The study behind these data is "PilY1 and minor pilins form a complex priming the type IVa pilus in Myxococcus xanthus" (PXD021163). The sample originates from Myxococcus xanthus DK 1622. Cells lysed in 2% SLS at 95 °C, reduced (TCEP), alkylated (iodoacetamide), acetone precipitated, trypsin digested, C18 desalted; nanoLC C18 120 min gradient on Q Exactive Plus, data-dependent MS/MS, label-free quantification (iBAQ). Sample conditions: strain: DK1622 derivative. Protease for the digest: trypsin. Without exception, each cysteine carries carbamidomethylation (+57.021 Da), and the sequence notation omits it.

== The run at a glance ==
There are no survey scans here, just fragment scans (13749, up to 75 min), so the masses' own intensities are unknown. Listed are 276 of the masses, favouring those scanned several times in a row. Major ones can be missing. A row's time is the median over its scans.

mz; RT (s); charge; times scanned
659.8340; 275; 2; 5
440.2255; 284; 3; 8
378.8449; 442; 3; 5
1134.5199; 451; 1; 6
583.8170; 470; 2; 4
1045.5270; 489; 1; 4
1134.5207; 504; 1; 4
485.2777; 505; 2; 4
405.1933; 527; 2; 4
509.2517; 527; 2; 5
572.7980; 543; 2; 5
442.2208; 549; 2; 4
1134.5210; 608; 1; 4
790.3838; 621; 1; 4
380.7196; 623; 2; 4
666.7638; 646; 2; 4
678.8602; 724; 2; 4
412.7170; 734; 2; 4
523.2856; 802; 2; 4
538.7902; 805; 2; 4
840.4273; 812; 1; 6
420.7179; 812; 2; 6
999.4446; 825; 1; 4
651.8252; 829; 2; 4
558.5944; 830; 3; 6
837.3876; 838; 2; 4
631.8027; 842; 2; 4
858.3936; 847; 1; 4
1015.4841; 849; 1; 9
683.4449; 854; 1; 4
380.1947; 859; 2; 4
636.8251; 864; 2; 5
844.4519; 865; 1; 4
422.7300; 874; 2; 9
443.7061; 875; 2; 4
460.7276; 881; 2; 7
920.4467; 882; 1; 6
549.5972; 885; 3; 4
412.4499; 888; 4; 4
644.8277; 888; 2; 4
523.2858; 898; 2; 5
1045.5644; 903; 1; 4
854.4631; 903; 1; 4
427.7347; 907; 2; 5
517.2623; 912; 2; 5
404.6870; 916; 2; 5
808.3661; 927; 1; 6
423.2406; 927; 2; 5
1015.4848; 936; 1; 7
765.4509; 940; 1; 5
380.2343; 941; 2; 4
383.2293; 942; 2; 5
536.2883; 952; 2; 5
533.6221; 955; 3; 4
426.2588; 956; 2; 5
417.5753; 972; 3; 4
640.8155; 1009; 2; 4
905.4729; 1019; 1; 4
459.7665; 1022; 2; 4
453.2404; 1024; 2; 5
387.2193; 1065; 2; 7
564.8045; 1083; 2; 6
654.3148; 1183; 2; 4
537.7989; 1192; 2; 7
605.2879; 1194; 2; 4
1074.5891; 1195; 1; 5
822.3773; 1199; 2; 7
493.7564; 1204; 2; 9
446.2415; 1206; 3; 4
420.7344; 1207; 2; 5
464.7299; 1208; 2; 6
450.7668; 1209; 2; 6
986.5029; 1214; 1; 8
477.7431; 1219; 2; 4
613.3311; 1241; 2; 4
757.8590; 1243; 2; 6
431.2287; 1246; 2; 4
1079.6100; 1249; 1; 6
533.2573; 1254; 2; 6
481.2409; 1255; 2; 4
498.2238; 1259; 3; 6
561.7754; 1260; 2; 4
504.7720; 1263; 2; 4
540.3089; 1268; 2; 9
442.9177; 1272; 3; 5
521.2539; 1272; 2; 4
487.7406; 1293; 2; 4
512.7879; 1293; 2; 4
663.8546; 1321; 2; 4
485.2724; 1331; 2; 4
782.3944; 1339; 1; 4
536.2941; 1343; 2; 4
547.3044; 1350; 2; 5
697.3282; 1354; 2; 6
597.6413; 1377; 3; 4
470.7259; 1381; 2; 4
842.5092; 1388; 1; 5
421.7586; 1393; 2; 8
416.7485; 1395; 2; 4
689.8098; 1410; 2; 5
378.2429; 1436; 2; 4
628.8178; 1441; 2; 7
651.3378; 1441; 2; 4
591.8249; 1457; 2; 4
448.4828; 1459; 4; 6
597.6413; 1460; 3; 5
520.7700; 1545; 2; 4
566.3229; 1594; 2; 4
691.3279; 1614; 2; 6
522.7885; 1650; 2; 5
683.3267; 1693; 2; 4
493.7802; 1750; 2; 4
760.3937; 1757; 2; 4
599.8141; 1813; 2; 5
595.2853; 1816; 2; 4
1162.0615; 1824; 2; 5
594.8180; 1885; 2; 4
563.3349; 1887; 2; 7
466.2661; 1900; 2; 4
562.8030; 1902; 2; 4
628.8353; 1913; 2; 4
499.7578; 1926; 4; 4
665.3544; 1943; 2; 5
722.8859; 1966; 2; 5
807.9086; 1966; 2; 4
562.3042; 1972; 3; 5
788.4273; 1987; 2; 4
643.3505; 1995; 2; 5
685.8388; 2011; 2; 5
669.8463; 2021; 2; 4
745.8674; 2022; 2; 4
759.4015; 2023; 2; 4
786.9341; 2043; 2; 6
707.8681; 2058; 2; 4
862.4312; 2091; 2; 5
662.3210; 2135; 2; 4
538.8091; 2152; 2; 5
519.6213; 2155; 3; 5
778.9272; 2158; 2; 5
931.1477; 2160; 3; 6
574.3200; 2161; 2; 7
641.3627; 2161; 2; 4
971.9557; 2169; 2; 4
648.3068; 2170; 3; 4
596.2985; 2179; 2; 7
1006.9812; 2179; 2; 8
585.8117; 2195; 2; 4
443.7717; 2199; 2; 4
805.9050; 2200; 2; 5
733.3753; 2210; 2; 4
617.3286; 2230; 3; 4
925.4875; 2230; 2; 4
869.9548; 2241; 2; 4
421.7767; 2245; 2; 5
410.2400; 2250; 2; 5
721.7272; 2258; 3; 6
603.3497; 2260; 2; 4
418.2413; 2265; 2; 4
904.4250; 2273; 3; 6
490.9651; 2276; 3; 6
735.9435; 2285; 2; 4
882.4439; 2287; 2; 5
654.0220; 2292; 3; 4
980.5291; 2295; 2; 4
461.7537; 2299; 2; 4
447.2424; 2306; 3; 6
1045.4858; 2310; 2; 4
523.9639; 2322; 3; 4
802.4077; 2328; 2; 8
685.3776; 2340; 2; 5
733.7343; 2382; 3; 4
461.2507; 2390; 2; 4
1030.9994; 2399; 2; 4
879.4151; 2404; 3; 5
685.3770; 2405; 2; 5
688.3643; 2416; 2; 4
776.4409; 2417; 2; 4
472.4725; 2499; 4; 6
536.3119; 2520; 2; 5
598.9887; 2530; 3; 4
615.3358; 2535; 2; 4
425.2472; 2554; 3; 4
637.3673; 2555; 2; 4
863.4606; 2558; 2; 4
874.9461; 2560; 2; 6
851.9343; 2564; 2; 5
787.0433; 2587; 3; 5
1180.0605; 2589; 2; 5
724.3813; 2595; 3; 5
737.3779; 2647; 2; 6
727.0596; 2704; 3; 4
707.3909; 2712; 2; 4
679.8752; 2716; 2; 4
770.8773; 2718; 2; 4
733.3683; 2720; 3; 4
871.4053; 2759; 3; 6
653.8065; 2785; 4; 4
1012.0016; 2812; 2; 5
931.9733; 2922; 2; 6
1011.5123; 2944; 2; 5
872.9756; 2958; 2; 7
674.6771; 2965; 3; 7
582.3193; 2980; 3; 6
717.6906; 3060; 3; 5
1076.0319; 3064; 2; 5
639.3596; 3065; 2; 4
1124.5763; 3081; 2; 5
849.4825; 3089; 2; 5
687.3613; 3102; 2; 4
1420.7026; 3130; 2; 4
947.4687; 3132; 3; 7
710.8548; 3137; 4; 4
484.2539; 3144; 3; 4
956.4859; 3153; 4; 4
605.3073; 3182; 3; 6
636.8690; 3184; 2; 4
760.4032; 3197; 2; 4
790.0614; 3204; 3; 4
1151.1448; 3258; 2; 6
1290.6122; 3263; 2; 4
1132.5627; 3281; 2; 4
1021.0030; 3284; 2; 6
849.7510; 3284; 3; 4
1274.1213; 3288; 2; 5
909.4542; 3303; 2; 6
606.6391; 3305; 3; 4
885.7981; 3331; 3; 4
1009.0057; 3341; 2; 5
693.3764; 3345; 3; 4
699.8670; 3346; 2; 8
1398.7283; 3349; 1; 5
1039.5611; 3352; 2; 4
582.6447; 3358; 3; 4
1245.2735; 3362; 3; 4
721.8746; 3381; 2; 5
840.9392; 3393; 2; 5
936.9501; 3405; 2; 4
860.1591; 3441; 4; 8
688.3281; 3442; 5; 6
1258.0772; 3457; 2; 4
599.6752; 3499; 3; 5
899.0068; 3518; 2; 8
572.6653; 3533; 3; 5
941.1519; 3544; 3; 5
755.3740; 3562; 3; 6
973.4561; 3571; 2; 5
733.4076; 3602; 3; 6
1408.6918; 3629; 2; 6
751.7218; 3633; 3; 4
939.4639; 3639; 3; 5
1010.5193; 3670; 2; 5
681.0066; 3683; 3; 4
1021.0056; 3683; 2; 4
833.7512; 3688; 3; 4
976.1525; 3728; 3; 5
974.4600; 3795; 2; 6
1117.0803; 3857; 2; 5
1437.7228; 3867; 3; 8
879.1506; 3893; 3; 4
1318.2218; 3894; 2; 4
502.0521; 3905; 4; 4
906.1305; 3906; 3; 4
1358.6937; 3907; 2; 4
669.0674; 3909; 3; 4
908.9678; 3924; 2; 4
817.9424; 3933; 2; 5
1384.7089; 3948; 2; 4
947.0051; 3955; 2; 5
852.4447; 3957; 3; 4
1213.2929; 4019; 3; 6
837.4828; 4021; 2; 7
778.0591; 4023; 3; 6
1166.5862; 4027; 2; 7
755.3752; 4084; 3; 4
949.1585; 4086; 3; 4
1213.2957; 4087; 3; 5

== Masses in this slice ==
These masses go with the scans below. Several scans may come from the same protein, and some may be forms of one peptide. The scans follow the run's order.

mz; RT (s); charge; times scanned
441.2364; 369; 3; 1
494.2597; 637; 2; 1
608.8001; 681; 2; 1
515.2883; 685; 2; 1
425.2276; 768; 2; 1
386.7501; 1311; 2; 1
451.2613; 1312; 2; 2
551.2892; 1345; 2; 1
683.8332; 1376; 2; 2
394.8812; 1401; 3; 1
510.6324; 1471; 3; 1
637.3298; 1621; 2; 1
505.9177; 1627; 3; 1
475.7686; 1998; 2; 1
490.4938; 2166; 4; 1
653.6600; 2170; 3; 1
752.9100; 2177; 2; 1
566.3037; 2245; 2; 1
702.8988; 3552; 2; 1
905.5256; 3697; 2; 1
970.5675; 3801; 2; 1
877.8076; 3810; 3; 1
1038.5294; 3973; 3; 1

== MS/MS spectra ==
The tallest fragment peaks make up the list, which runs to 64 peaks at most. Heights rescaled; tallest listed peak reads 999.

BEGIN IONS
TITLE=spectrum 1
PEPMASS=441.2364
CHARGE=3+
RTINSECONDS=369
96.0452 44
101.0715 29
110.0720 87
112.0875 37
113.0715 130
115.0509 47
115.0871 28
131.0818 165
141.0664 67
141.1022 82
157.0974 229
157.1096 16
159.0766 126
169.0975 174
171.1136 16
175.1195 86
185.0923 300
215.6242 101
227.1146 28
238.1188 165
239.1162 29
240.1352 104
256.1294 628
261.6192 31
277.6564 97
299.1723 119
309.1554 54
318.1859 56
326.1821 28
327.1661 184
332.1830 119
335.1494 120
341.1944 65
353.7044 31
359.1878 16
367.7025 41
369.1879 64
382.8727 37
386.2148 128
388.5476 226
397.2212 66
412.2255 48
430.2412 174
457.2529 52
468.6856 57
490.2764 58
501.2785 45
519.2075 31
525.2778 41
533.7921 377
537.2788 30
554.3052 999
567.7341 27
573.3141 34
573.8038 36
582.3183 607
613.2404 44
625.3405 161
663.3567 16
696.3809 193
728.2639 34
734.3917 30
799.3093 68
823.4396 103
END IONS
Likeliest peptide: GTPSRPPQAPASR
Assignment confidence: 99%
Next best: none in contention
Source protein: Aminopeptidase (MXAN_7158, Q1CWF2)
Assignments:
ion	m/z
y1	175.1195
y4	430.2412
y4++	215.6242
y5	501.2785
y8	823.4396
y8++	412.2255
y9++	490.2764
y10++	533.7921
y11++	582.3183
y11+++	388.5476
b2	159.0766
b3	256.1294
y1-H2O	157.1096
y10-NH3++	525.2778
y11-H2O++	573.3141
y11-NH3++	573.8038
b2-H2O	141.0664
b3-H2O	238.1188
a2	131.0818
int APA	240.1352
int APAS	327.1661
int PSR	341.1944
int PSRPPQ	663.3567
imm(Q)	101.0715
imm(R-NH3)	112.0875

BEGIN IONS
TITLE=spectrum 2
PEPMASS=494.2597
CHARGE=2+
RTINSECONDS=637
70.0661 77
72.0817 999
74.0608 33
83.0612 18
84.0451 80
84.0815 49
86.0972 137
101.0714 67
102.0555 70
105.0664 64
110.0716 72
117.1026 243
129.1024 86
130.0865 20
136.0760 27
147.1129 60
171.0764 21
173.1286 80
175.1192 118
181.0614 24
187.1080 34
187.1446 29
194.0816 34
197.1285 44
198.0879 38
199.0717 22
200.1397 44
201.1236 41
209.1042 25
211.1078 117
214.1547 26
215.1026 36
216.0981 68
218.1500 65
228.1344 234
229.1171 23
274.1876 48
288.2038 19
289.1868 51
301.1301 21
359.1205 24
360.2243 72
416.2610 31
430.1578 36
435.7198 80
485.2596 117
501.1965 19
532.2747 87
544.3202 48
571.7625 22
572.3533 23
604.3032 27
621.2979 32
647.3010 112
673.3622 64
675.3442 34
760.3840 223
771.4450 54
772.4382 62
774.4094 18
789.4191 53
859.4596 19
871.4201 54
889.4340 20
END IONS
Likeliest peptide: VQLDGDAAAK
Assignment confidence: 99%
Next best: none in contention
Source protein: Aminopeptidase (MXAN_7158, Q1CWF2)
Assignments:
ion	m/z
y1	147.1129
y2	218.1500
y3	289.1868
y4	360.2243
y6	532.2747
y7	647.3010
y8	760.3840
b2	228.1344
y1-H2O	129.1024
y1-NH3	130.0865
y2-NH3	201.1236
y9-NH3	871.4201
y9-H2O++	435.7198
b2-NH3	211.1078
a2	200.1397
int LD	229.1171
int DGDA	359.1205
imm(V)	72.0817
imm(Q-NH3)	84.0451
imm(K-NH3)	84.0815
imm(L/I)	86.0972
imm(Q)	101.0714
Another precursor seems to contribute: VDVASQDVR/2 at m/z 494.76, with y1 175.1192, b2 215.1026, y2 274.1876, y5 604.3032, y6 675.3442, y7 774.4094, y8 889.4340

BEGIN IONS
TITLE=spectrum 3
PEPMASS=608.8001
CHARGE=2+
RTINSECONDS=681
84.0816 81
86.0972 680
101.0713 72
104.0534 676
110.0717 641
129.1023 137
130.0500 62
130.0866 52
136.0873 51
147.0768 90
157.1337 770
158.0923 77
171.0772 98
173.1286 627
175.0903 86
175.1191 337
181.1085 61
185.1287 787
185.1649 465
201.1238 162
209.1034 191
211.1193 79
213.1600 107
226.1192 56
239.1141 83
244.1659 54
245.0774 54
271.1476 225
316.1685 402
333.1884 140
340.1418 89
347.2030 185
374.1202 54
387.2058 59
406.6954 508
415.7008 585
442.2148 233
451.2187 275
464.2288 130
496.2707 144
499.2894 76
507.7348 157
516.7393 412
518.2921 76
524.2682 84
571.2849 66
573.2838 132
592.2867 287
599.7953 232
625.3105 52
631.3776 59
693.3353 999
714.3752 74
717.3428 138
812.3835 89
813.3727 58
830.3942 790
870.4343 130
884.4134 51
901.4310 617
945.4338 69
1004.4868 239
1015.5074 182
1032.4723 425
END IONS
Likeliest peptide: ALMAHTQMSAR
Assignment confidence: 99%
Next best: none in contention
Source protein: ATP-dependent protease subunit HslV (hslV, Q1D802)
Assignments:
ion	m/z
y1	175.1191
y3	333.1884
y4	464.2288
y5	592.2867
y6	693.3353
y7	830.3942
y7++	415.7008
y8	901.4310
y8++	451.2187
y9	1032.4723
y9++	516.7393
y10++	573.2838
b2	185.1287
b3	316.1685
b4	387.2058
b5	524.2682
b6	625.3105
b8	884.4134
y1-NH3	158.0923
y7-H2O	812.3835
y7-NH3	813.3727
y7-H2O++	406.6954
y8-H2O++	442.2148
y9-H2O++	507.7348
a2	157.1337
a5	496.2707
precursor-H2O++	599.7953
int AH-CO	181.1085
int AH	209.1034
int HT-CO	211.1193
int HT	239.1141
int MAH	340.1418
imm(L/I)	86.0972
imm(Q)	101.0713
imm(M)	104.0534
imm(H)	110.0717

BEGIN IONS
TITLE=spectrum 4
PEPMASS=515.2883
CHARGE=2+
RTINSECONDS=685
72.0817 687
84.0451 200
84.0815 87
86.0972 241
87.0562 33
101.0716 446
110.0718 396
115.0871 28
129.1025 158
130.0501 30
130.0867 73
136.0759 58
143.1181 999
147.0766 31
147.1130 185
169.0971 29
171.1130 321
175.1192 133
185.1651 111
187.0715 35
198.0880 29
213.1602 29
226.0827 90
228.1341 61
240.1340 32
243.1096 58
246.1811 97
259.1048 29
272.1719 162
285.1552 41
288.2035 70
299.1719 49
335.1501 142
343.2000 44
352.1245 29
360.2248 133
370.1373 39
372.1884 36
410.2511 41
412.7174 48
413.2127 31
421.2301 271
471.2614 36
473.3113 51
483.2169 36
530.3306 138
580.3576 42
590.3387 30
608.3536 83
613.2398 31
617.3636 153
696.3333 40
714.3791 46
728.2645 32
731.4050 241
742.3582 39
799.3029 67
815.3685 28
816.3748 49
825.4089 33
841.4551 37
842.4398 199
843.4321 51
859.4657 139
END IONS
Likeliest peptide: AVQNSGLNVK
Assignment confidence: 99%
Next best: none in contention
Source protein: Lipoprotein (MXAN_5700, Q1D0I5)
Assignments:
ion	m/z
y1	147.1130
y2	246.1811
y3	360.2248
y4	473.3113
y5	530.3306
y6	617.3636
y7	731.4050
y8	859.4657
b2	171.1130
b3	299.1719
b4	413.2127
y1-H2O	129.1025
y1-NH3	130.0867
y3-NH3	343.2000
y7-NH3	714.3791
y8-H2O	841.4551
y8-NH3	842.4398
y8-H2O++	421.2301
y9-NH3++	471.2614
b5-NH3	483.2169
a2	143.1181
int VQ	228.1341
int QN	243.1096
int NSG	259.1048
int GLN	285.1552
int NSGL	372.1884
imm(V)	72.0817
imm(Q-NH3)	84.0451
imm(K-NH3)	84.0815
imm(L/I)	86.0972
imm(N)	87.0562
imm(Q)	101.0716

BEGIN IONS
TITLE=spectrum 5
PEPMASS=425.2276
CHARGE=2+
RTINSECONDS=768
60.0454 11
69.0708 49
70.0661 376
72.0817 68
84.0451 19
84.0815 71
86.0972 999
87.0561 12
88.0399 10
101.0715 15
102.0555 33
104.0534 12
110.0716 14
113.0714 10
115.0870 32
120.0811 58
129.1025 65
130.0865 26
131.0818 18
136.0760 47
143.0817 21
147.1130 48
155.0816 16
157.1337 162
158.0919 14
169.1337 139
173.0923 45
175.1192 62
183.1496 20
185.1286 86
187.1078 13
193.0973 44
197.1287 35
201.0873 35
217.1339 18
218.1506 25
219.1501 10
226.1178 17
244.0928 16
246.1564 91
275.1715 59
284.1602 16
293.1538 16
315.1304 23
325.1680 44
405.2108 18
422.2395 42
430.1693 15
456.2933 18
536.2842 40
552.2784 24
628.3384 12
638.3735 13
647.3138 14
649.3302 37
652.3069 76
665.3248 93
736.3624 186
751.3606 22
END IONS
Likeliest peptide: IAENFGAK
Assignment confidence: 99%
Next best: none in contention
Source protein: Lipoprotein (MXAN_5700, Q1D0I5)
Assignments:
ion	m/z
y1	147.1130
y2	218.1506
y3	275.1715
y4	422.2395
y5	536.2842
y6	665.3248
y7	736.3624
b2	185.1286
y1-H2O	129.1025
y1-NH3	130.0865
y4-NH3	405.2108
y6-H2O	647.3138
a2	157.1337
int AE-CO	173.0923
int AE	201.0873
int EN	244.0928
int AEN	315.1304
imm(E-H2O)	84.0451
imm(K-NH3)	84.0815
imm(L/I)	86.0972
imm(N)	87.0561
imm(E)	102.0555
imm(F)	120.0811

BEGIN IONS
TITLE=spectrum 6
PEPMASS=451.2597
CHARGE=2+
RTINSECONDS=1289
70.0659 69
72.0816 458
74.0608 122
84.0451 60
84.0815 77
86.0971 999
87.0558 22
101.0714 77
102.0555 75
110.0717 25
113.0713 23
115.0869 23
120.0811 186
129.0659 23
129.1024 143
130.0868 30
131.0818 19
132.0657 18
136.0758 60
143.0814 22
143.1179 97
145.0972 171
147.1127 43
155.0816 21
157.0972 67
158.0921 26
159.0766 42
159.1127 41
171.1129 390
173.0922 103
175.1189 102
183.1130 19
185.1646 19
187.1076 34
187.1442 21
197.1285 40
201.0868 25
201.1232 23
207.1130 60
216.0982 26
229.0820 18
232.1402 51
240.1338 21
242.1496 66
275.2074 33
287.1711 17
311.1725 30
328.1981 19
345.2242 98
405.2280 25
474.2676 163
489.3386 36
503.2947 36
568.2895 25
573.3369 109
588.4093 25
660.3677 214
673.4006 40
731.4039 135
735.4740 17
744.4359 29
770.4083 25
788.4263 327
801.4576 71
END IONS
Likeliest peptide: LGASVELGR
Assignment confidence: 99%
Next best: none in contention
Source protein: TonB-dependent receptor (MXAN_6579, Q1CY23)
Assignments:
ion	m/z
y1	175.1189
y2	232.1402
y3	345.2242
y4	474.2676
y5	573.3369
y5++	287.1711
y6	660.3677
y7	731.4039
y8	788.4263
b2	171.1129
b3	242.1496
y1-NH3	158.0921
y3-NH3	328.1981
y8-H2O	770.4083
b4-H2O	311.1725
a2	143.1179
int GA-CO	101.0714
int GA	129.0659
int AS-CO	131.0818
int AS	159.0766
int SV-CO	159.1127
int SV	187.1076
int GAS	216.0982
imm(V)	72.0816
imm(E-H2O)	84.0451
imm(L/I)	86.0971
imm(E)	102.0555

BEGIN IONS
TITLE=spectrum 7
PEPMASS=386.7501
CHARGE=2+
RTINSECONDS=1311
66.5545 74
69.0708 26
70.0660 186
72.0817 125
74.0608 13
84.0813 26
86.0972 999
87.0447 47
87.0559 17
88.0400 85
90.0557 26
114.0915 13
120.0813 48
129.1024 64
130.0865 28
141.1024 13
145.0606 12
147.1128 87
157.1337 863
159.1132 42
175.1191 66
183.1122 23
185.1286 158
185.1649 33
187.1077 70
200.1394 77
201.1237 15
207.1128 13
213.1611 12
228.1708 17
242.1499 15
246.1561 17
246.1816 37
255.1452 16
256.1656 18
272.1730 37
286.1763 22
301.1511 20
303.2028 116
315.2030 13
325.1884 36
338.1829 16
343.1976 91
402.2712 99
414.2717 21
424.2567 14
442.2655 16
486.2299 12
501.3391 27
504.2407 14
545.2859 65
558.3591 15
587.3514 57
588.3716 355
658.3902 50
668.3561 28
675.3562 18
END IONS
Likeliest peptide: AISVVGVK
Assignment confidence: 99%
Next best: none in contention
Source protein: Lipoprotein (MXAN_5700, Q1D0I5)
Assignments:
ion	m/z
y1	147.1128
y2	246.1816
y3	303.2028
y4	402.2712
y5	501.3391
y6	588.3716
b2	185.1286
y1-H2O	129.1024
y1-NH3	130.0865
y2-H2O	228.1708
y3-NH3	286.1763
a2	157.1337
int SV-CO	159.1132
int IS-H2O	183.1122
int SV	187.1077
int IS	201.1237
int VVG	256.1656
int SVVG	343.1976
imm(V)	72.0817
imm(K-NH3)	84.0813
imm(L/I)	86.0972

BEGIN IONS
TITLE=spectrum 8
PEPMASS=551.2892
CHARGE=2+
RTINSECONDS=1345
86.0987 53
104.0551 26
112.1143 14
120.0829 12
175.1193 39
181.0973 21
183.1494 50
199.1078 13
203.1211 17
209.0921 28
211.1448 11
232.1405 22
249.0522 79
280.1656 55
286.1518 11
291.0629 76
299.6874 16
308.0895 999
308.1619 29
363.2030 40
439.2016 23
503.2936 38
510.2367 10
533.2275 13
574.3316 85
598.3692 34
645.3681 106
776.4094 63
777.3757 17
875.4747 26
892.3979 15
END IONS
Likeliest peptide: EPVMAASLQR
Assignment confidence: 99%
Next best: none in contention
Source protein: Lipoprotein (MXAN_5700, Q1D0I5)
Assignments:
ion	m/z
y1	175.1193
y4	503.2936
y5	574.3316
y6	645.3681
y7	776.4094
y8	875.4747
y2-NH3	286.1518
b2-H2O	209.0921
b3-H2O	308.1619
b4-H2O	439.2016
b5-H2O	510.2367
a2	199.1078
imm(M)	104.0551

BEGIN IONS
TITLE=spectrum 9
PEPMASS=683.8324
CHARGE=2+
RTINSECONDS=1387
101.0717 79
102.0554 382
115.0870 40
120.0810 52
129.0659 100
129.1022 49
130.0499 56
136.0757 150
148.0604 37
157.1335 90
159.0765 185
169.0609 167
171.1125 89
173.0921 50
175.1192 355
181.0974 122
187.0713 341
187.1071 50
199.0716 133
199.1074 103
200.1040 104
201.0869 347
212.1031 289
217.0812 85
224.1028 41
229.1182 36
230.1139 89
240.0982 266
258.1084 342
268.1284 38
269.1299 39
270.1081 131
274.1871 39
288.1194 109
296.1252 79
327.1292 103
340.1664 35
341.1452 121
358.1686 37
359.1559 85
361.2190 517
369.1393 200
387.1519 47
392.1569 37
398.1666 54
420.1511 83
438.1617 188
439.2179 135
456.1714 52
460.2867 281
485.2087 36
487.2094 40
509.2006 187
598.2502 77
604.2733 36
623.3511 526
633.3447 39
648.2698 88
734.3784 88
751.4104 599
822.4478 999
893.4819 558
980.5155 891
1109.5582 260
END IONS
Likeliest peptide: EGAESAAQYVSVR
Assignment confidence: 99%
Next best: none in contention
Source protein: Patatin-like phospholipase family protein (MXAN_1269, Q1DCU7)
Assignments:
ion	m/z
y1	175.1192
y2	274.1871
y3	361.2190
y4	460.2867
y5	623.3511
y6	751.4104
y7	822.4478
y8	893.4819
y9	980.5155
y10	1109.5582
b2	187.0713
b3	258.1084
b4	387.1519
y6-NH3	734.3784
b2-H2O	169.0609
b3-H2O	240.0982
b4-H2O	369.1393
b5-H2O	456.1714
b7-H2O	598.2502
a1	102.0554
a2	159.0765
a3	230.1139
a4	359.1559
int GA	129.0659
int AE-CO	173.0921
int VS	187.1071
int ES-H2O	199.0716
int AQ	200.1040
int AE	201.0869
int ES	217.0812
int AES-H2O	270.1081
int AES	288.1194
imm(Q)	101.0717
imm(Y)	136.0757

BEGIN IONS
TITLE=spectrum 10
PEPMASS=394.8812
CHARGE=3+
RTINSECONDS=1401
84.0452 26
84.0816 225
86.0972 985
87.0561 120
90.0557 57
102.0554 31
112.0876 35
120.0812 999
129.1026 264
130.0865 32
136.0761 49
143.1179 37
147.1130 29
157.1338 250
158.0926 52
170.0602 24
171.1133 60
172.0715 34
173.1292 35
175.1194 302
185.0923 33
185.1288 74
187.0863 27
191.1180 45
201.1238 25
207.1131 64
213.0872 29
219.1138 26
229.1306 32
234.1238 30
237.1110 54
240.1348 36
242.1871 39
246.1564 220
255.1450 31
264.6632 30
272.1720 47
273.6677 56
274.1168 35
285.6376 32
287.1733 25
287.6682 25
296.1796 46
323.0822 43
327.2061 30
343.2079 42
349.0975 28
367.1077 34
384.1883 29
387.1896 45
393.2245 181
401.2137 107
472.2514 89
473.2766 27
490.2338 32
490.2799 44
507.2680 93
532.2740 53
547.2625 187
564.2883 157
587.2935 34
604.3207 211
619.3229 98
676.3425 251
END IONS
Likeliest peptide: LKETFGNFAR
Assignment confidence: 99%
Next best: none in contention
Source protein: Lipoprotein (MXAN_5700, Q1D0I5)
Assignments:
ion	m/z
y1	175.1194
y2	246.1564
y3	393.2245
y4	507.2680
y5	564.2883
b2	242.1871
y1-NH3	158.0926
y2-NH3	229.1306
y5-NH3	547.2625
int GN	172.0715
int FA-CO	191.1180
int FA	219.1138
imm(E-H2O)	84.0452
imm(K-NH3)	84.0816
imm(L/I)	86.0972
imm(N)	87.0561
imm(E)	102.0554
imm(R-NH3)	112.0876
imm(F)	120.0812

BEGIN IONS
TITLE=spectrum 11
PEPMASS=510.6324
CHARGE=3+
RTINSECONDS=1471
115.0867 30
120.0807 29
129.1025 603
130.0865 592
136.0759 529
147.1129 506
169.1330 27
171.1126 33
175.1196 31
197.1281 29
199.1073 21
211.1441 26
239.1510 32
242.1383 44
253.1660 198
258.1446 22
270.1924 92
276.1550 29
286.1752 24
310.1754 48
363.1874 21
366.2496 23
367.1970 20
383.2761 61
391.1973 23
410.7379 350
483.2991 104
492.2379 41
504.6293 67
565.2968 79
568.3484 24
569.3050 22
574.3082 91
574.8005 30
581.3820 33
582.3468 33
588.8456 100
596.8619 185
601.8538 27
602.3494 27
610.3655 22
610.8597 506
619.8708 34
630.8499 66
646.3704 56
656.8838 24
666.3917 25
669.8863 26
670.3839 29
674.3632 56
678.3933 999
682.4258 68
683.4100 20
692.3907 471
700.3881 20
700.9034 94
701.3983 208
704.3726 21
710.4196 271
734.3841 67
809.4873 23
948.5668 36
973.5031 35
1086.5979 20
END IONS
Likeliest peptide: LRLPTEVRPTGYK
Assignment confidence: 99%
Next best: none in contention
Source protein: Aminopeptidase (MXAN_7158, Q1CWF2)
Assignments:
ion	m/z
y1	147.1129
y2	310.1754
y3	367.1970
y5	565.2968
y7++	410.7379
y10++	574.3082
y11++	630.8499
b2	270.1924
b3	383.2761
b5	581.3820
b6	710.4196
b7	809.4873
b8++	483.2991
b10++	582.3468
b11++	610.8597
b12++	692.3907
y1-H2O	129.1025
y1-NH3	130.0865
y6-NH3	704.3726
y12-NH3++	700.3881
b2-NH3	253.1660
b3-NH3	366.2496
b8-NH3	948.5668
b11-H2O++	601.8538
b11-NH3++	602.3494
a6	682.4258
precursor-H2O+++	504.6293
int PT-CO	171.1126
int PT	199.1073
int LP	211.1441
imm(Y)	136.0759

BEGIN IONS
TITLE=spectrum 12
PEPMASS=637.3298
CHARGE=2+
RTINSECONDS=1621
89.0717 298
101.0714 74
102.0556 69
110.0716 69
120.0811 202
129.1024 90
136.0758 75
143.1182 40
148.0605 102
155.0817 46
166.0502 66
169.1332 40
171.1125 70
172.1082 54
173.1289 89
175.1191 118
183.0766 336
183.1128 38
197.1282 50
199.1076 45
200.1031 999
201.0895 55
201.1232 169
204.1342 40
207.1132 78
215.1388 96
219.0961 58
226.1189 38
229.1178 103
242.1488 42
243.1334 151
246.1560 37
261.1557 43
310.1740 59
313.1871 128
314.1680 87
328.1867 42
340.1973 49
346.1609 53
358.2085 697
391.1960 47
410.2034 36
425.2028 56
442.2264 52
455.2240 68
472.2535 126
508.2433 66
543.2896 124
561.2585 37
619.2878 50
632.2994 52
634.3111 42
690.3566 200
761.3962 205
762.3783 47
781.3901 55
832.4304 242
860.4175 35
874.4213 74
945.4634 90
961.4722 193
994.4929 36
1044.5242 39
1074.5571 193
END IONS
Likeliest peptide: AQLEAAFANPGGK
Assignment confidence: 99%
Next best: none in contention
Source protein: Uncharacterized protein (MXAN_0039, Q1DGA1)
Assignments:
ion	m/z
y2	204.1342
y3	261.1557
y4	358.2085
y5	472.2535
y6	543.2896
y7	690.3566
y8	761.3962
y9	832.4304
y10	961.4722
y11	1074.5571
b2	200.1031
b3	313.1871
b4	442.2264
y1-H2O	129.1024
y4-H2O	340.1973
y5-NH3	455.2240
b2-NH3	183.0766
b4-NH3	425.2028
a2	172.1082
int PG	155.0817
int LE-CO	215.1388
int QL	242.1488
int LE	243.1334
imm(Q)	101.0714
imm(E)	102.0556
imm(F)	120.0811

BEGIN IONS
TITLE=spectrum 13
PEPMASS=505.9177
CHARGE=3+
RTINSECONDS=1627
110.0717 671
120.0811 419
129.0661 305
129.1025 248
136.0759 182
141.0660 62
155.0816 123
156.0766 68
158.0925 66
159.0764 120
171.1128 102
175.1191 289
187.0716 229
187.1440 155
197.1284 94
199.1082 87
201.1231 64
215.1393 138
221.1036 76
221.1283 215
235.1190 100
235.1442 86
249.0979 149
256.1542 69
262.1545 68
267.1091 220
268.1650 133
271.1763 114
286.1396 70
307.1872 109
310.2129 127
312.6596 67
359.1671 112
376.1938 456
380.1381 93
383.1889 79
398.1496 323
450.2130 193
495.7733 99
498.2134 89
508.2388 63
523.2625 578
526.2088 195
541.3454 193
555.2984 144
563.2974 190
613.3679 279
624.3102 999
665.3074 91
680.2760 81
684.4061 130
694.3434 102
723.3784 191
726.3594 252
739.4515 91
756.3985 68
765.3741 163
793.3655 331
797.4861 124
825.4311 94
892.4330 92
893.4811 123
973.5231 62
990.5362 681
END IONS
Likeliest peptide: GAMEHPGLVTFNSR
Assignment confidence: 99%
Next best: none in contention
Source protein: Aminopeptidase (MXAN_7158, Q1CWF2)
Assignments:
ion	m/z
y1	175.1191
y2	262.1545
y3	376.1938
y4	523.2625
y5	624.3102
y5++	312.6596
y6	723.3784
y8	893.4811
y9	990.5362
y9++	495.7733
y12++	694.3434
b2	129.0661
b5	526.2088
b7	680.2760
b8	793.3655
b9	892.4330
y1-NH3	158.0925
y3-NH3	359.1671
y10-H2O++	555.2984
a5	498.2134
a8	765.3741
int PG	155.0816
int GL	171.1128
int VT	201.1231
int HP	235.1190
int EH-H2O	249.0979
int EH	267.1091
int PGL	268.1650
int MEH-H2O	380.1381
int MEH	398.1496
imm(H)	110.0717
imm(F)	120.0811

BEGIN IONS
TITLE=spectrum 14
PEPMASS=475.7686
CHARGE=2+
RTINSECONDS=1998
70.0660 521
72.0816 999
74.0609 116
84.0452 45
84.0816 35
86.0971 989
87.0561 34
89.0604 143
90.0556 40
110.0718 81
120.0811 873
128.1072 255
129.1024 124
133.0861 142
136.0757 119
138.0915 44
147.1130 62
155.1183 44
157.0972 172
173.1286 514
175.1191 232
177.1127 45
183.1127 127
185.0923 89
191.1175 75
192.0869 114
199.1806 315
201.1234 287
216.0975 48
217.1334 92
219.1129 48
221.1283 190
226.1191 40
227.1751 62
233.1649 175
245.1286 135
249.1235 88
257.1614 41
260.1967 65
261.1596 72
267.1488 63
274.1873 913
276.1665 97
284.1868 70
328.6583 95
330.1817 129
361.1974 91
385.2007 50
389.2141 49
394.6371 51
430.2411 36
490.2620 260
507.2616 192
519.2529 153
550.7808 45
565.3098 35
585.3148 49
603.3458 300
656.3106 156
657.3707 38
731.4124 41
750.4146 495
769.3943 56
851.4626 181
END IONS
Likeliest peptide: VTFLTDVR
Assignment confidence: 99%
Next best: none in contention
Source protein: Aminopeptidase (MXAN_7158, Q1CWF2)
Assignments:
ion	m/z
y1	175.1191
y2	274.1873
y3	389.2141
y4	490.2620
y5	603.3458
y6	750.4146
y7	851.4626
b2	201.1234
y2-NH3	257.1614
b2-H2O	183.1127
b3-H2O	330.1817
a2	173.1286
int TF-CO	221.1283
int FL-CO	233.1649
int TF	249.1235
int FL	261.1596
imm(V)	72.0816
imm(T)	74.0609
imm(L/I)	86.0971
imm(F)	120.0811

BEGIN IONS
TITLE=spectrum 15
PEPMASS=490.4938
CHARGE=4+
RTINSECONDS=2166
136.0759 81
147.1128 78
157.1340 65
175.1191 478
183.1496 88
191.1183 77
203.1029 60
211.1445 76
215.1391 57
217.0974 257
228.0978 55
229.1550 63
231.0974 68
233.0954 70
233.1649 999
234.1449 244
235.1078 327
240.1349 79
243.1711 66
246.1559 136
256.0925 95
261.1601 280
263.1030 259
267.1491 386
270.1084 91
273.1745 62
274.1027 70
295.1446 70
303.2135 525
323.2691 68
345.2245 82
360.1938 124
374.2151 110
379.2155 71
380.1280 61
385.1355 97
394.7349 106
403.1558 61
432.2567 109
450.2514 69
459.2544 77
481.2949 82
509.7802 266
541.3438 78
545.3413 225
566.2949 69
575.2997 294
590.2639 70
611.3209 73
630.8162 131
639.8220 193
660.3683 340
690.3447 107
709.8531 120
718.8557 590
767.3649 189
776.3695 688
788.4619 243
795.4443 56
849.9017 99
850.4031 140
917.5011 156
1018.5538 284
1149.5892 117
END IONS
Likeliest peptide: LFFDGTEMTEKDLEKR
Assignment confidence: 99%
Next best: none in contention
Source protein: Transport energizing protein, ExbD/TolR family (MXAN_6484, Q1CYB7)
Assignments:
ion	m/z
y1	175.1191
y2	303.2135
y3	432.2567
y4	545.3413
y4++	273.1745
y5	660.3683
y6	788.4619
y6++	394.7349
y7	917.5011
y7++	459.2544
y8	1018.5538
y8++	509.7802
y9	1149.5892
y9++	575.2997
y10++	639.8220
y11++	690.3447
y12++	718.8557
y13++	776.3695
y14++	849.9017
b2	261.1601
y7-H2O++	450.2514
y9-H2O++	566.2949
y10-H2O++	630.8162
y12-H2O++	709.8531
y13-H2O++	767.3649
a2	233.1649
int TE-CO	203.1029
int TE	231.0974
int MT	233.0954
int FD-CO	235.1078
int DGT-H2O	256.0925
int FD	263.1030
int FF-CO	267.1491
int DGT	274.1027
int FF	295.1446
y14++ M+1	850.4031

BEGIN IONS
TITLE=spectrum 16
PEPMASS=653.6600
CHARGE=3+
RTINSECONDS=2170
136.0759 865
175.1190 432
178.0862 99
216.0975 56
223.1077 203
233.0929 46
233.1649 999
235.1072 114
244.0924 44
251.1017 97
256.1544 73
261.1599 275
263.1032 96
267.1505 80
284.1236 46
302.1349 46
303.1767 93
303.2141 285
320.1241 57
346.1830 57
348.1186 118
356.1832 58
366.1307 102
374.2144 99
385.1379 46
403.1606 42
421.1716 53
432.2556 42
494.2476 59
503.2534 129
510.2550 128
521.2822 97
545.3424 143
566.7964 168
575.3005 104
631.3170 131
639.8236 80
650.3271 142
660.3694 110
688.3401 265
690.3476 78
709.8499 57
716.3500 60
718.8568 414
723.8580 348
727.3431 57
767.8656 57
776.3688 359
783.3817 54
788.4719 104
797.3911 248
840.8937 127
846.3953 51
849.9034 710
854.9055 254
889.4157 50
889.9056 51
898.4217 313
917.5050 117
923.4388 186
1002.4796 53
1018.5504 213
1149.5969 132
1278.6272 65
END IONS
The same neutral mass as scan 15, in a different charge state and at about the same time. The peaks in common include scan 15's y8, y9, y9++, y10++, y11++, y12++, y13++ and y14++.
Likeliest peptide: LFFDGTEMTEKDLEKR
Assignment confidence: 90%
Next best: none in contention
Source protein: Transport energizing protein, ExbD/TolR family (MXAN_6484, Q1CYB7)
Assignments:
ion	m/z
y1	175.1190
y2	303.2141
y3	432.2556
y4	545.3424
y5	660.3694
y6	788.4719
y7	917.5050
y8	1018.5504
y9	1149.5969
y9++	575.3005
y10	1278.6272
y10++	639.8236
y11++	690.3476
y12++	718.8568
y13++	776.3688
y14++	849.9034
y15++	923.4388
b2	261.1599
y10-NH3++	631.3170
y12-H2O++	709.8499
y13-NH3++	767.8656
y14-H2O++	840.8937
a2	233.1649
int FD-CO	235.1072
int FD	263.1032
int FDG	320.1241
int FDGT	421.1716

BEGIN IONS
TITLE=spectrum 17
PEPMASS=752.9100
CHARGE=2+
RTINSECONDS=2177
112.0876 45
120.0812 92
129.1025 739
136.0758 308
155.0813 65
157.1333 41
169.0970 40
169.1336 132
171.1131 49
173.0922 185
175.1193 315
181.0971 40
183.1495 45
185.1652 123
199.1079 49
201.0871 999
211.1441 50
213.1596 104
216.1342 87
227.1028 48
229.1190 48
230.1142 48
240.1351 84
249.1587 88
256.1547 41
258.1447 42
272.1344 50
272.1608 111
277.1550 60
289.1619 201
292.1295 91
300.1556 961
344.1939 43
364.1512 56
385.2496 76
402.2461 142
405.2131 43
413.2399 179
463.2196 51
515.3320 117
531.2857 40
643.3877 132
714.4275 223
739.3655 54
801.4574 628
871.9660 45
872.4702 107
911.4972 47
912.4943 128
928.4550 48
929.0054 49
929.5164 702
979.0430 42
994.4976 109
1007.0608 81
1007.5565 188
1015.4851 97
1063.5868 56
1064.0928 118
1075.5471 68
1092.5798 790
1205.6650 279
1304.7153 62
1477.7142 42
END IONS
Likeliest peptide: AEVLYQSAQLINR
Assignment confidence: 99%
Next best: none in contention
Source protein: TonB-dependent receptor (MXAN_6579, Q1CY23)
Assignments:
ion	m/z
y1	175.1193
y2	289.1619
y3	402.2461
y4	515.3320
y5	643.3877
y6	714.4275
y7	801.4574
y8	929.5164
y9	1092.5798
y10	1205.6650
b2	201.0871
b3	300.1556
b4	413.2399
y2-NH3	272.1344
y8-NH3	912.4943
y9-NH3	1075.5471
a2	173.0922
a3	272.1608
int VL-CO	185.1652
int VL	213.1596
int EV	229.1190
int LY-CO	249.1587
int LY	277.1550
int YQ	292.1295
int LYQ	405.2131
imm(R-NH3)	112.0876
imm(Y)	136.0758

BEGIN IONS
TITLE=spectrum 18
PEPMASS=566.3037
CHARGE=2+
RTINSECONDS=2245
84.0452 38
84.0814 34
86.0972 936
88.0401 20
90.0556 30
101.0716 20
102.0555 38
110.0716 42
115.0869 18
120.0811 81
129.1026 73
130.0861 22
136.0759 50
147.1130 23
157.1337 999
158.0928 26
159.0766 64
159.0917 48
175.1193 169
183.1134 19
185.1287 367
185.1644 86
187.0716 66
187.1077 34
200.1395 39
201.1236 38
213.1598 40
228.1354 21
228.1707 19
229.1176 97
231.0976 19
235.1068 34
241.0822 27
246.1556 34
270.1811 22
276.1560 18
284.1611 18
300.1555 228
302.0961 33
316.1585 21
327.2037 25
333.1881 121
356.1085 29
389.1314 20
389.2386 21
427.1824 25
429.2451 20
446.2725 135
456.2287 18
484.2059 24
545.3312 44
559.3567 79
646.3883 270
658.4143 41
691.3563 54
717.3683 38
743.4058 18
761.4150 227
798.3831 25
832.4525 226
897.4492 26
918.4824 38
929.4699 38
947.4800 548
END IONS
Likeliest peptide: ALDADSLLSAR
Assignment confidence: 99%
Next best: none in contention
Source protein: Aminopeptidase (MXAN_7158, Q1CWF2)
Assignments:
ion	m/z
y1	175.1193
y2	246.1556
y3	333.1881
y4	446.2725
y5	559.3567
y6	646.3883
y7	761.4150
y8	832.4525
y9	947.4800
b2	185.1287
b3	300.1555
y1-NH3	158.0928
y3-NH3	316.1585
y4-NH3	429.2451
y7-H2O	743.4058
y9-H2O	929.4699
a2	157.1337
int SA	159.0766
int SL-H2O	183.1134
int DA	187.0716
int SL	201.1236
int LD	229.1176
int DAD	302.0961
int DADS	389.1314
imm(L/I)	86.0972
imm(D)	88.0401

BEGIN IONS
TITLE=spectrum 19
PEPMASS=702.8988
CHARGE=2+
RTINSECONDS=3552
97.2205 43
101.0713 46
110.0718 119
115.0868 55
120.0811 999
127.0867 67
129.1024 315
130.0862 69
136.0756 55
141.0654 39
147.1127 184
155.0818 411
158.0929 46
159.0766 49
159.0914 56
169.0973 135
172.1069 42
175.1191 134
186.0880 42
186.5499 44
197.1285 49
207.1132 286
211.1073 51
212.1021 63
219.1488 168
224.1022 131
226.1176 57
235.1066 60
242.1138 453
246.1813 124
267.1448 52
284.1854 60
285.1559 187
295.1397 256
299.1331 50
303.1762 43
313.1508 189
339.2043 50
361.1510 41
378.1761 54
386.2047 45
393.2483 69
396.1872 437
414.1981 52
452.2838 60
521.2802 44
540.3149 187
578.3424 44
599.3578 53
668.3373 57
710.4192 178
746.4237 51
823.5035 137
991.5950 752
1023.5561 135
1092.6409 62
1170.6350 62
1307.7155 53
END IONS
Likeliest peptide: PGSATPALGIFFVK
Assignment confidence: 99%
Next best: none in contention
Source protein: Lipoprotein (MXAN_5700, Q1D0I5)
Assignments:
ion	m/z
y1	147.1127
y2	246.1813
y3	393.2483
y4	540.3149
y6	710.4192
y7	823.5035
y9	991.5950
y10	1092.6409
y13	1307.7155
b2	155.0818
b3	242.1138
b4	313.1508
b5	414.1981
y1-H2O	129.1024
y1-NH3	130.0862
b3-H2O	224.1022
b4-H2O	295.1397
b5-H2O	396.1872
a2	127.0867
a4	285.1559
a5	386.2047
int SA-H2O	141.0654
int SA	159.0766
int PA	169.0973
int PALG	339.2043
int PALGI	452.2838
int PALGIF	599.3578
imm(F)	120.0811

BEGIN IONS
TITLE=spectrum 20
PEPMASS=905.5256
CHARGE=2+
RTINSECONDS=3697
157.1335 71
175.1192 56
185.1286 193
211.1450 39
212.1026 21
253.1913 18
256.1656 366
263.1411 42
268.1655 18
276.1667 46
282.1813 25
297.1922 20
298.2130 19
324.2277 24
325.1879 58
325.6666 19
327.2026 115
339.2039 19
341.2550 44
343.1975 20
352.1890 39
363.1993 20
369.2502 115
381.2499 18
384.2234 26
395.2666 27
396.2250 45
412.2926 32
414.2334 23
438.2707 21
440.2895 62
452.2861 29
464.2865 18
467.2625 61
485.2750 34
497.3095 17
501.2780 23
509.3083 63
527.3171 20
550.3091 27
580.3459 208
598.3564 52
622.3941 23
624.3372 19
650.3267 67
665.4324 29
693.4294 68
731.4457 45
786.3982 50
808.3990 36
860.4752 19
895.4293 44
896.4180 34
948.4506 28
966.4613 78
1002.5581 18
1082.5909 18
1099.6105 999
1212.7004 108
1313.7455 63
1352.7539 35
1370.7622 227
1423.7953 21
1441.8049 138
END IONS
Likeliest peptide: ALALAGTIPAAEALALTSR
Assignment confidence: 99%
Next best: none in contention
Source protein: Aminopeptidase (MXAN_7158, Q1CWF2)
Assignments:
ion	m/z
y1	175.1192
y3	363.1993
y7	731.4457
y10	1002.5581
y11	1099.6105
y11++	550.3091
y12	1212.7004
y13	1313.7455
y14	1370.7622
y15	1441.8049
b2	185.1286
b3	256.1656
b4	369.2502
b5	440.2895
b6	497.3095
b7	598.3564
y11-NH3	1082.5909
y14-H2O	1352.7539
y15-H2O	1423.7953
b7-H2O	580.3459
b8-H2O	693.4294
a2	157.1335
a4	341.2550
a5	412.2926
int IP	211.1450
int IPA	282.1813
int LAL	298.2130
int LAGT	343.1975

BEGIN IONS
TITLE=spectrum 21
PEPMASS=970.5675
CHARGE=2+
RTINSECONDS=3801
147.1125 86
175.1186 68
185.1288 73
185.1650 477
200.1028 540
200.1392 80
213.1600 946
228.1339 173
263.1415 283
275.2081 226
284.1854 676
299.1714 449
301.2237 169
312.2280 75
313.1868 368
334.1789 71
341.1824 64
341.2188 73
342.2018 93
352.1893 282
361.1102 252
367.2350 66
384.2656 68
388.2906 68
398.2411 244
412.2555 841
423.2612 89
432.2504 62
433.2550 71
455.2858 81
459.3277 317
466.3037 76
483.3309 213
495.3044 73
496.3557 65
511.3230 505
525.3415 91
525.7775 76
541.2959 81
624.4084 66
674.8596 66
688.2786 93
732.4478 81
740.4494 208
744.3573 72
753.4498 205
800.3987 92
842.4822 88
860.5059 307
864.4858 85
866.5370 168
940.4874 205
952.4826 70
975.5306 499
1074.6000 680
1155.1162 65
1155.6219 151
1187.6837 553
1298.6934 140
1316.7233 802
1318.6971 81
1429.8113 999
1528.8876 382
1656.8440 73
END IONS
Likeliest peptide: VLAQVLEIVDQCIALKK
Assignment confidence: 99%
Next best: none in contention
Source protein: Aminopeptidase (MXAN_7158, Q1CWF2)
Assignments:
ion	m/z
y1	147.1125
y2	275.2081
y3	388.2906
y4	459.3277
y6	732.4478
y7	860.5059
y8	975.5306
y9	1074.6000
y10	1187.6837
y11	1316.7233
y12	1429.8113
y13	1528.8876
y15++	864.4858
b2	213.1600
b4	412.2555
b5	511.3230
b6	624.4084
b7	753.4498
b8	866.5370
a2	185.1650
a5	483.3309
int LA	185.1288
int AQ	200.1028
int QV-CO	200.1392
int QV	228.1339
int AQV	299.1714
int LAQ	313.1868
int QVL	341.2188
int VLE	342.2018
int VLEI	455.2858

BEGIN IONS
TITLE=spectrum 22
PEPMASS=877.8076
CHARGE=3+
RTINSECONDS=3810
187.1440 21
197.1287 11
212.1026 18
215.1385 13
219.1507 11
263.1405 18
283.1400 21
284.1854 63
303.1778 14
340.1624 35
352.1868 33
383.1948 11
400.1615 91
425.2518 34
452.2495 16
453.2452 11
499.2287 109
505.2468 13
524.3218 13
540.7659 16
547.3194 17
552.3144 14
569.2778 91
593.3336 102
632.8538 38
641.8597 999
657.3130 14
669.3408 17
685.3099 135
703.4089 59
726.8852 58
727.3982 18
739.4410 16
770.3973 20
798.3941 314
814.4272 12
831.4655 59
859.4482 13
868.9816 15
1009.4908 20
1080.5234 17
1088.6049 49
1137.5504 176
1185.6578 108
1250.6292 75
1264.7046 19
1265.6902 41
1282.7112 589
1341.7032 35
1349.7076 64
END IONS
Likeliest peptide: DFHVWLPGGAGLVPPGTVQGVTLTGR
Assignment confidence: 99%
Next best: none in contention
Source protein: Lipoprotein (MXAN_5700, Q1D0I5)
Assignments:
ion	m/z
y5	547.3194
y7	703.4089
y8	831.4655
y11	1088.6049
y12	1185.6578
y12++	593.3336
y13	1282.7112
y13++	641.8597
y19++	868.9816
b3	400.1615
b4	499.2287
b5	685.3099
b6	798.3941
b9	1009.4908
b9++	505.2468
b10	1080.5234
b10++	540.7659
b11	1137.5504
b11++	569.2778
b12	1250.6292
b13	1349.7076
y13-H2O	1264.7046
y13-NH3	1265.6902
y13-H2O++	632.8538
a5	657.3130
a6	770.3973
int TL-CO	187.1440
int VP	197.1287
int PGG	212.1026
int TL	215.1385
int PGGA	283.1400
int PGGAG	340.1624
int PPGTV	452.2495
int PGGAGL	453.2452

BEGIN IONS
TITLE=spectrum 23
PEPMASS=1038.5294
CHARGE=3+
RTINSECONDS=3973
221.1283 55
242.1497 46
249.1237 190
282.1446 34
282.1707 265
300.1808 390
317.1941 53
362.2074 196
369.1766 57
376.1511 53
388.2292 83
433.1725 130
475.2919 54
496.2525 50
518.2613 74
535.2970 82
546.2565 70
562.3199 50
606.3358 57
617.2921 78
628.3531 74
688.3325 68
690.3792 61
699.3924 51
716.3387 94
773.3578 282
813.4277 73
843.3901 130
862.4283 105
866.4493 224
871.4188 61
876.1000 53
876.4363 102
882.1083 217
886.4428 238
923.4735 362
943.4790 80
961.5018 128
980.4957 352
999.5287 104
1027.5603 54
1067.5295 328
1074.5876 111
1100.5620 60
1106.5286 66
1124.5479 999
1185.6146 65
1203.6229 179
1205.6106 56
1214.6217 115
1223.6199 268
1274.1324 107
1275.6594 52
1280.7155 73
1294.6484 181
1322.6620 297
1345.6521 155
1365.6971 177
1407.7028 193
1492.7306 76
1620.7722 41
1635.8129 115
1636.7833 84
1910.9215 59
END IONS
Likeliest peptide: TFILSGAGDVIEPDYGIAAVGSGGPYAFAAAR
Assignment confidence: 99%
Next best: none in contention
Source protein: ATP-dependent protease subunit HslV (hslV, Q1D802)
Assignments:
ion	m/z
y3	317.1941
y4	388.2292
y5	535.2970
y6	606.3358
y8	866.4493
y9	923.4735
y10	980.4957
y11	1067.5295
y12	1124.5479
y13	1223.6199
y14	1294.6484
y15	1365.6971
y20	1910.9215
b2	249.1237
b3	362.2074
b4	475.2919
b5	562.3199
b7	690.3792
b9	862.4283
b10	961.5018
b11	1074.5876
b12	1203.6229
b16	1635.8129
y12-H2O	1106.5286
y13-H2O	1205.6106
b10-H2O	943.4790
b12-H2O	1185.6146
a2	221.1283
int GIA	242.1497
int PDY	376.1511
int PDYG	433.1725
int PDYGI	546.2565
int PDYGIA	617.2921
Another precursor seems to contribute: LRVPATLATELDITQGCTFTLNAGPIWR/3 at m/z 1038.89, with y5 628.3531, y6 699.3924, b12 1280.7155, y13 1492.7306

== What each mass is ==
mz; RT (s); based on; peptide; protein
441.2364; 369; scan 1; GTPSRPPQAPASR; Aminopeptidase (Q1CWF2)
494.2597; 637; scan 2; VQLDGDAAAK; Aminopeptidase (Q1CWF2)
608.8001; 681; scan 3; ALMAHTQMSAR; hslV
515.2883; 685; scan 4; AVQNSGLNVK; Lipoprotein (Q1D0I5)
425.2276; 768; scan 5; IAENFGAK; Lipoprotein (Q1D0I5)
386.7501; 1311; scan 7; AISVVGVK; Lipoprotein (Q1D0I5)
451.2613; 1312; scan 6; LGASVELGR; TonB-dependent receptor (Q1CY23)
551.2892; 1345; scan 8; EPVMAASLQR; Lipoprotein (Q1D0I5)
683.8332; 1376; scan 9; EGAESAAQYVSVR; Patatin-like phospholipase family protein (Q1DCU7)
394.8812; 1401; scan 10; LKETFGNFAR; Lipoprotein (Q1D0I5)
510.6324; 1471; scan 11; LRLPTEVRPTGYK; Aminopeptidase (Q1CWF2)
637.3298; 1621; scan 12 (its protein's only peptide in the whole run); AQLEAAFANPGGK; Uncharacterized protein (Q1DGA1) (rests on one peptide)
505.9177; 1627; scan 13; GAMEHPGLVTFNSR; Aminopeptidase (Q1CWF2)
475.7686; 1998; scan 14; VTFLTDVR; Aminopeptidase (Q1CWF2)
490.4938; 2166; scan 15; LFFDGTEMTEKDLEKR; Transport energizing protein, ExbD/TolR family (Q1CYB7)
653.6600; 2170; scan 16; LFFDGTEMTEKDLEKR; Transport energizing protein, ExbD/TolR family (Q1CYB7)
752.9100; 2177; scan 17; AEVLYQSAQLINR; TonB-dependent receptor (Q1CY23)
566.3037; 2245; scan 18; ALDADSLLSAR; Aminopeptidase (Q1CWF2)
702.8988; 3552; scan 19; PGSATPALGIFFVK; Lipoprotein (Q1D0I5)
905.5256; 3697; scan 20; ALALAGTIPAAEALALTSR; Aminopeptidase (Q1CWF2)
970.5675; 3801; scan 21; VLAQVLEIVDQCIALKK; Aminopeptidase (Q1CWF2)
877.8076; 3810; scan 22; DFHVWLPGGAGLVPPGTVQGVTLTGR; Lipoprotein (Q1D0I5)
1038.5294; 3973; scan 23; TFILSGAGDVIEPDYGIAAVGSGGPYAFAAAR; hslV

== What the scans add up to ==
- Scans 1, 2, 11, 13, 14, 18, 20 and 21: 8 peptides of Aminopeptidase (MXAN_7158, Q1CWF2). These scans cover residues 50-62, 306-319, 396-406, 580-589, 604-630, 876-892 and 905-917 of its 917 residues.
- Scans 3 and 23: 2 peptides of ATP-dependent protease subunit HslV (hslV, Q1D802). These scans cover residues 107-149 of its 175 residues.
- Scans 4, 5, 7, 8, 10, 19 and 22: 7 peptides of Lipoprotein (MXAN_5700, Q1D0I5). These scans cover residues 124-131, 136-145, 169-182, 213-222, 228-253, 323-332 and 397-404 of its 551 residues.
- Scans 6 and 17: 2 peptides of TonB-dependent receptor (MXAN_6579, Q1CY23). These scans cover residues 406-414 and 573-585 of its 669 residues.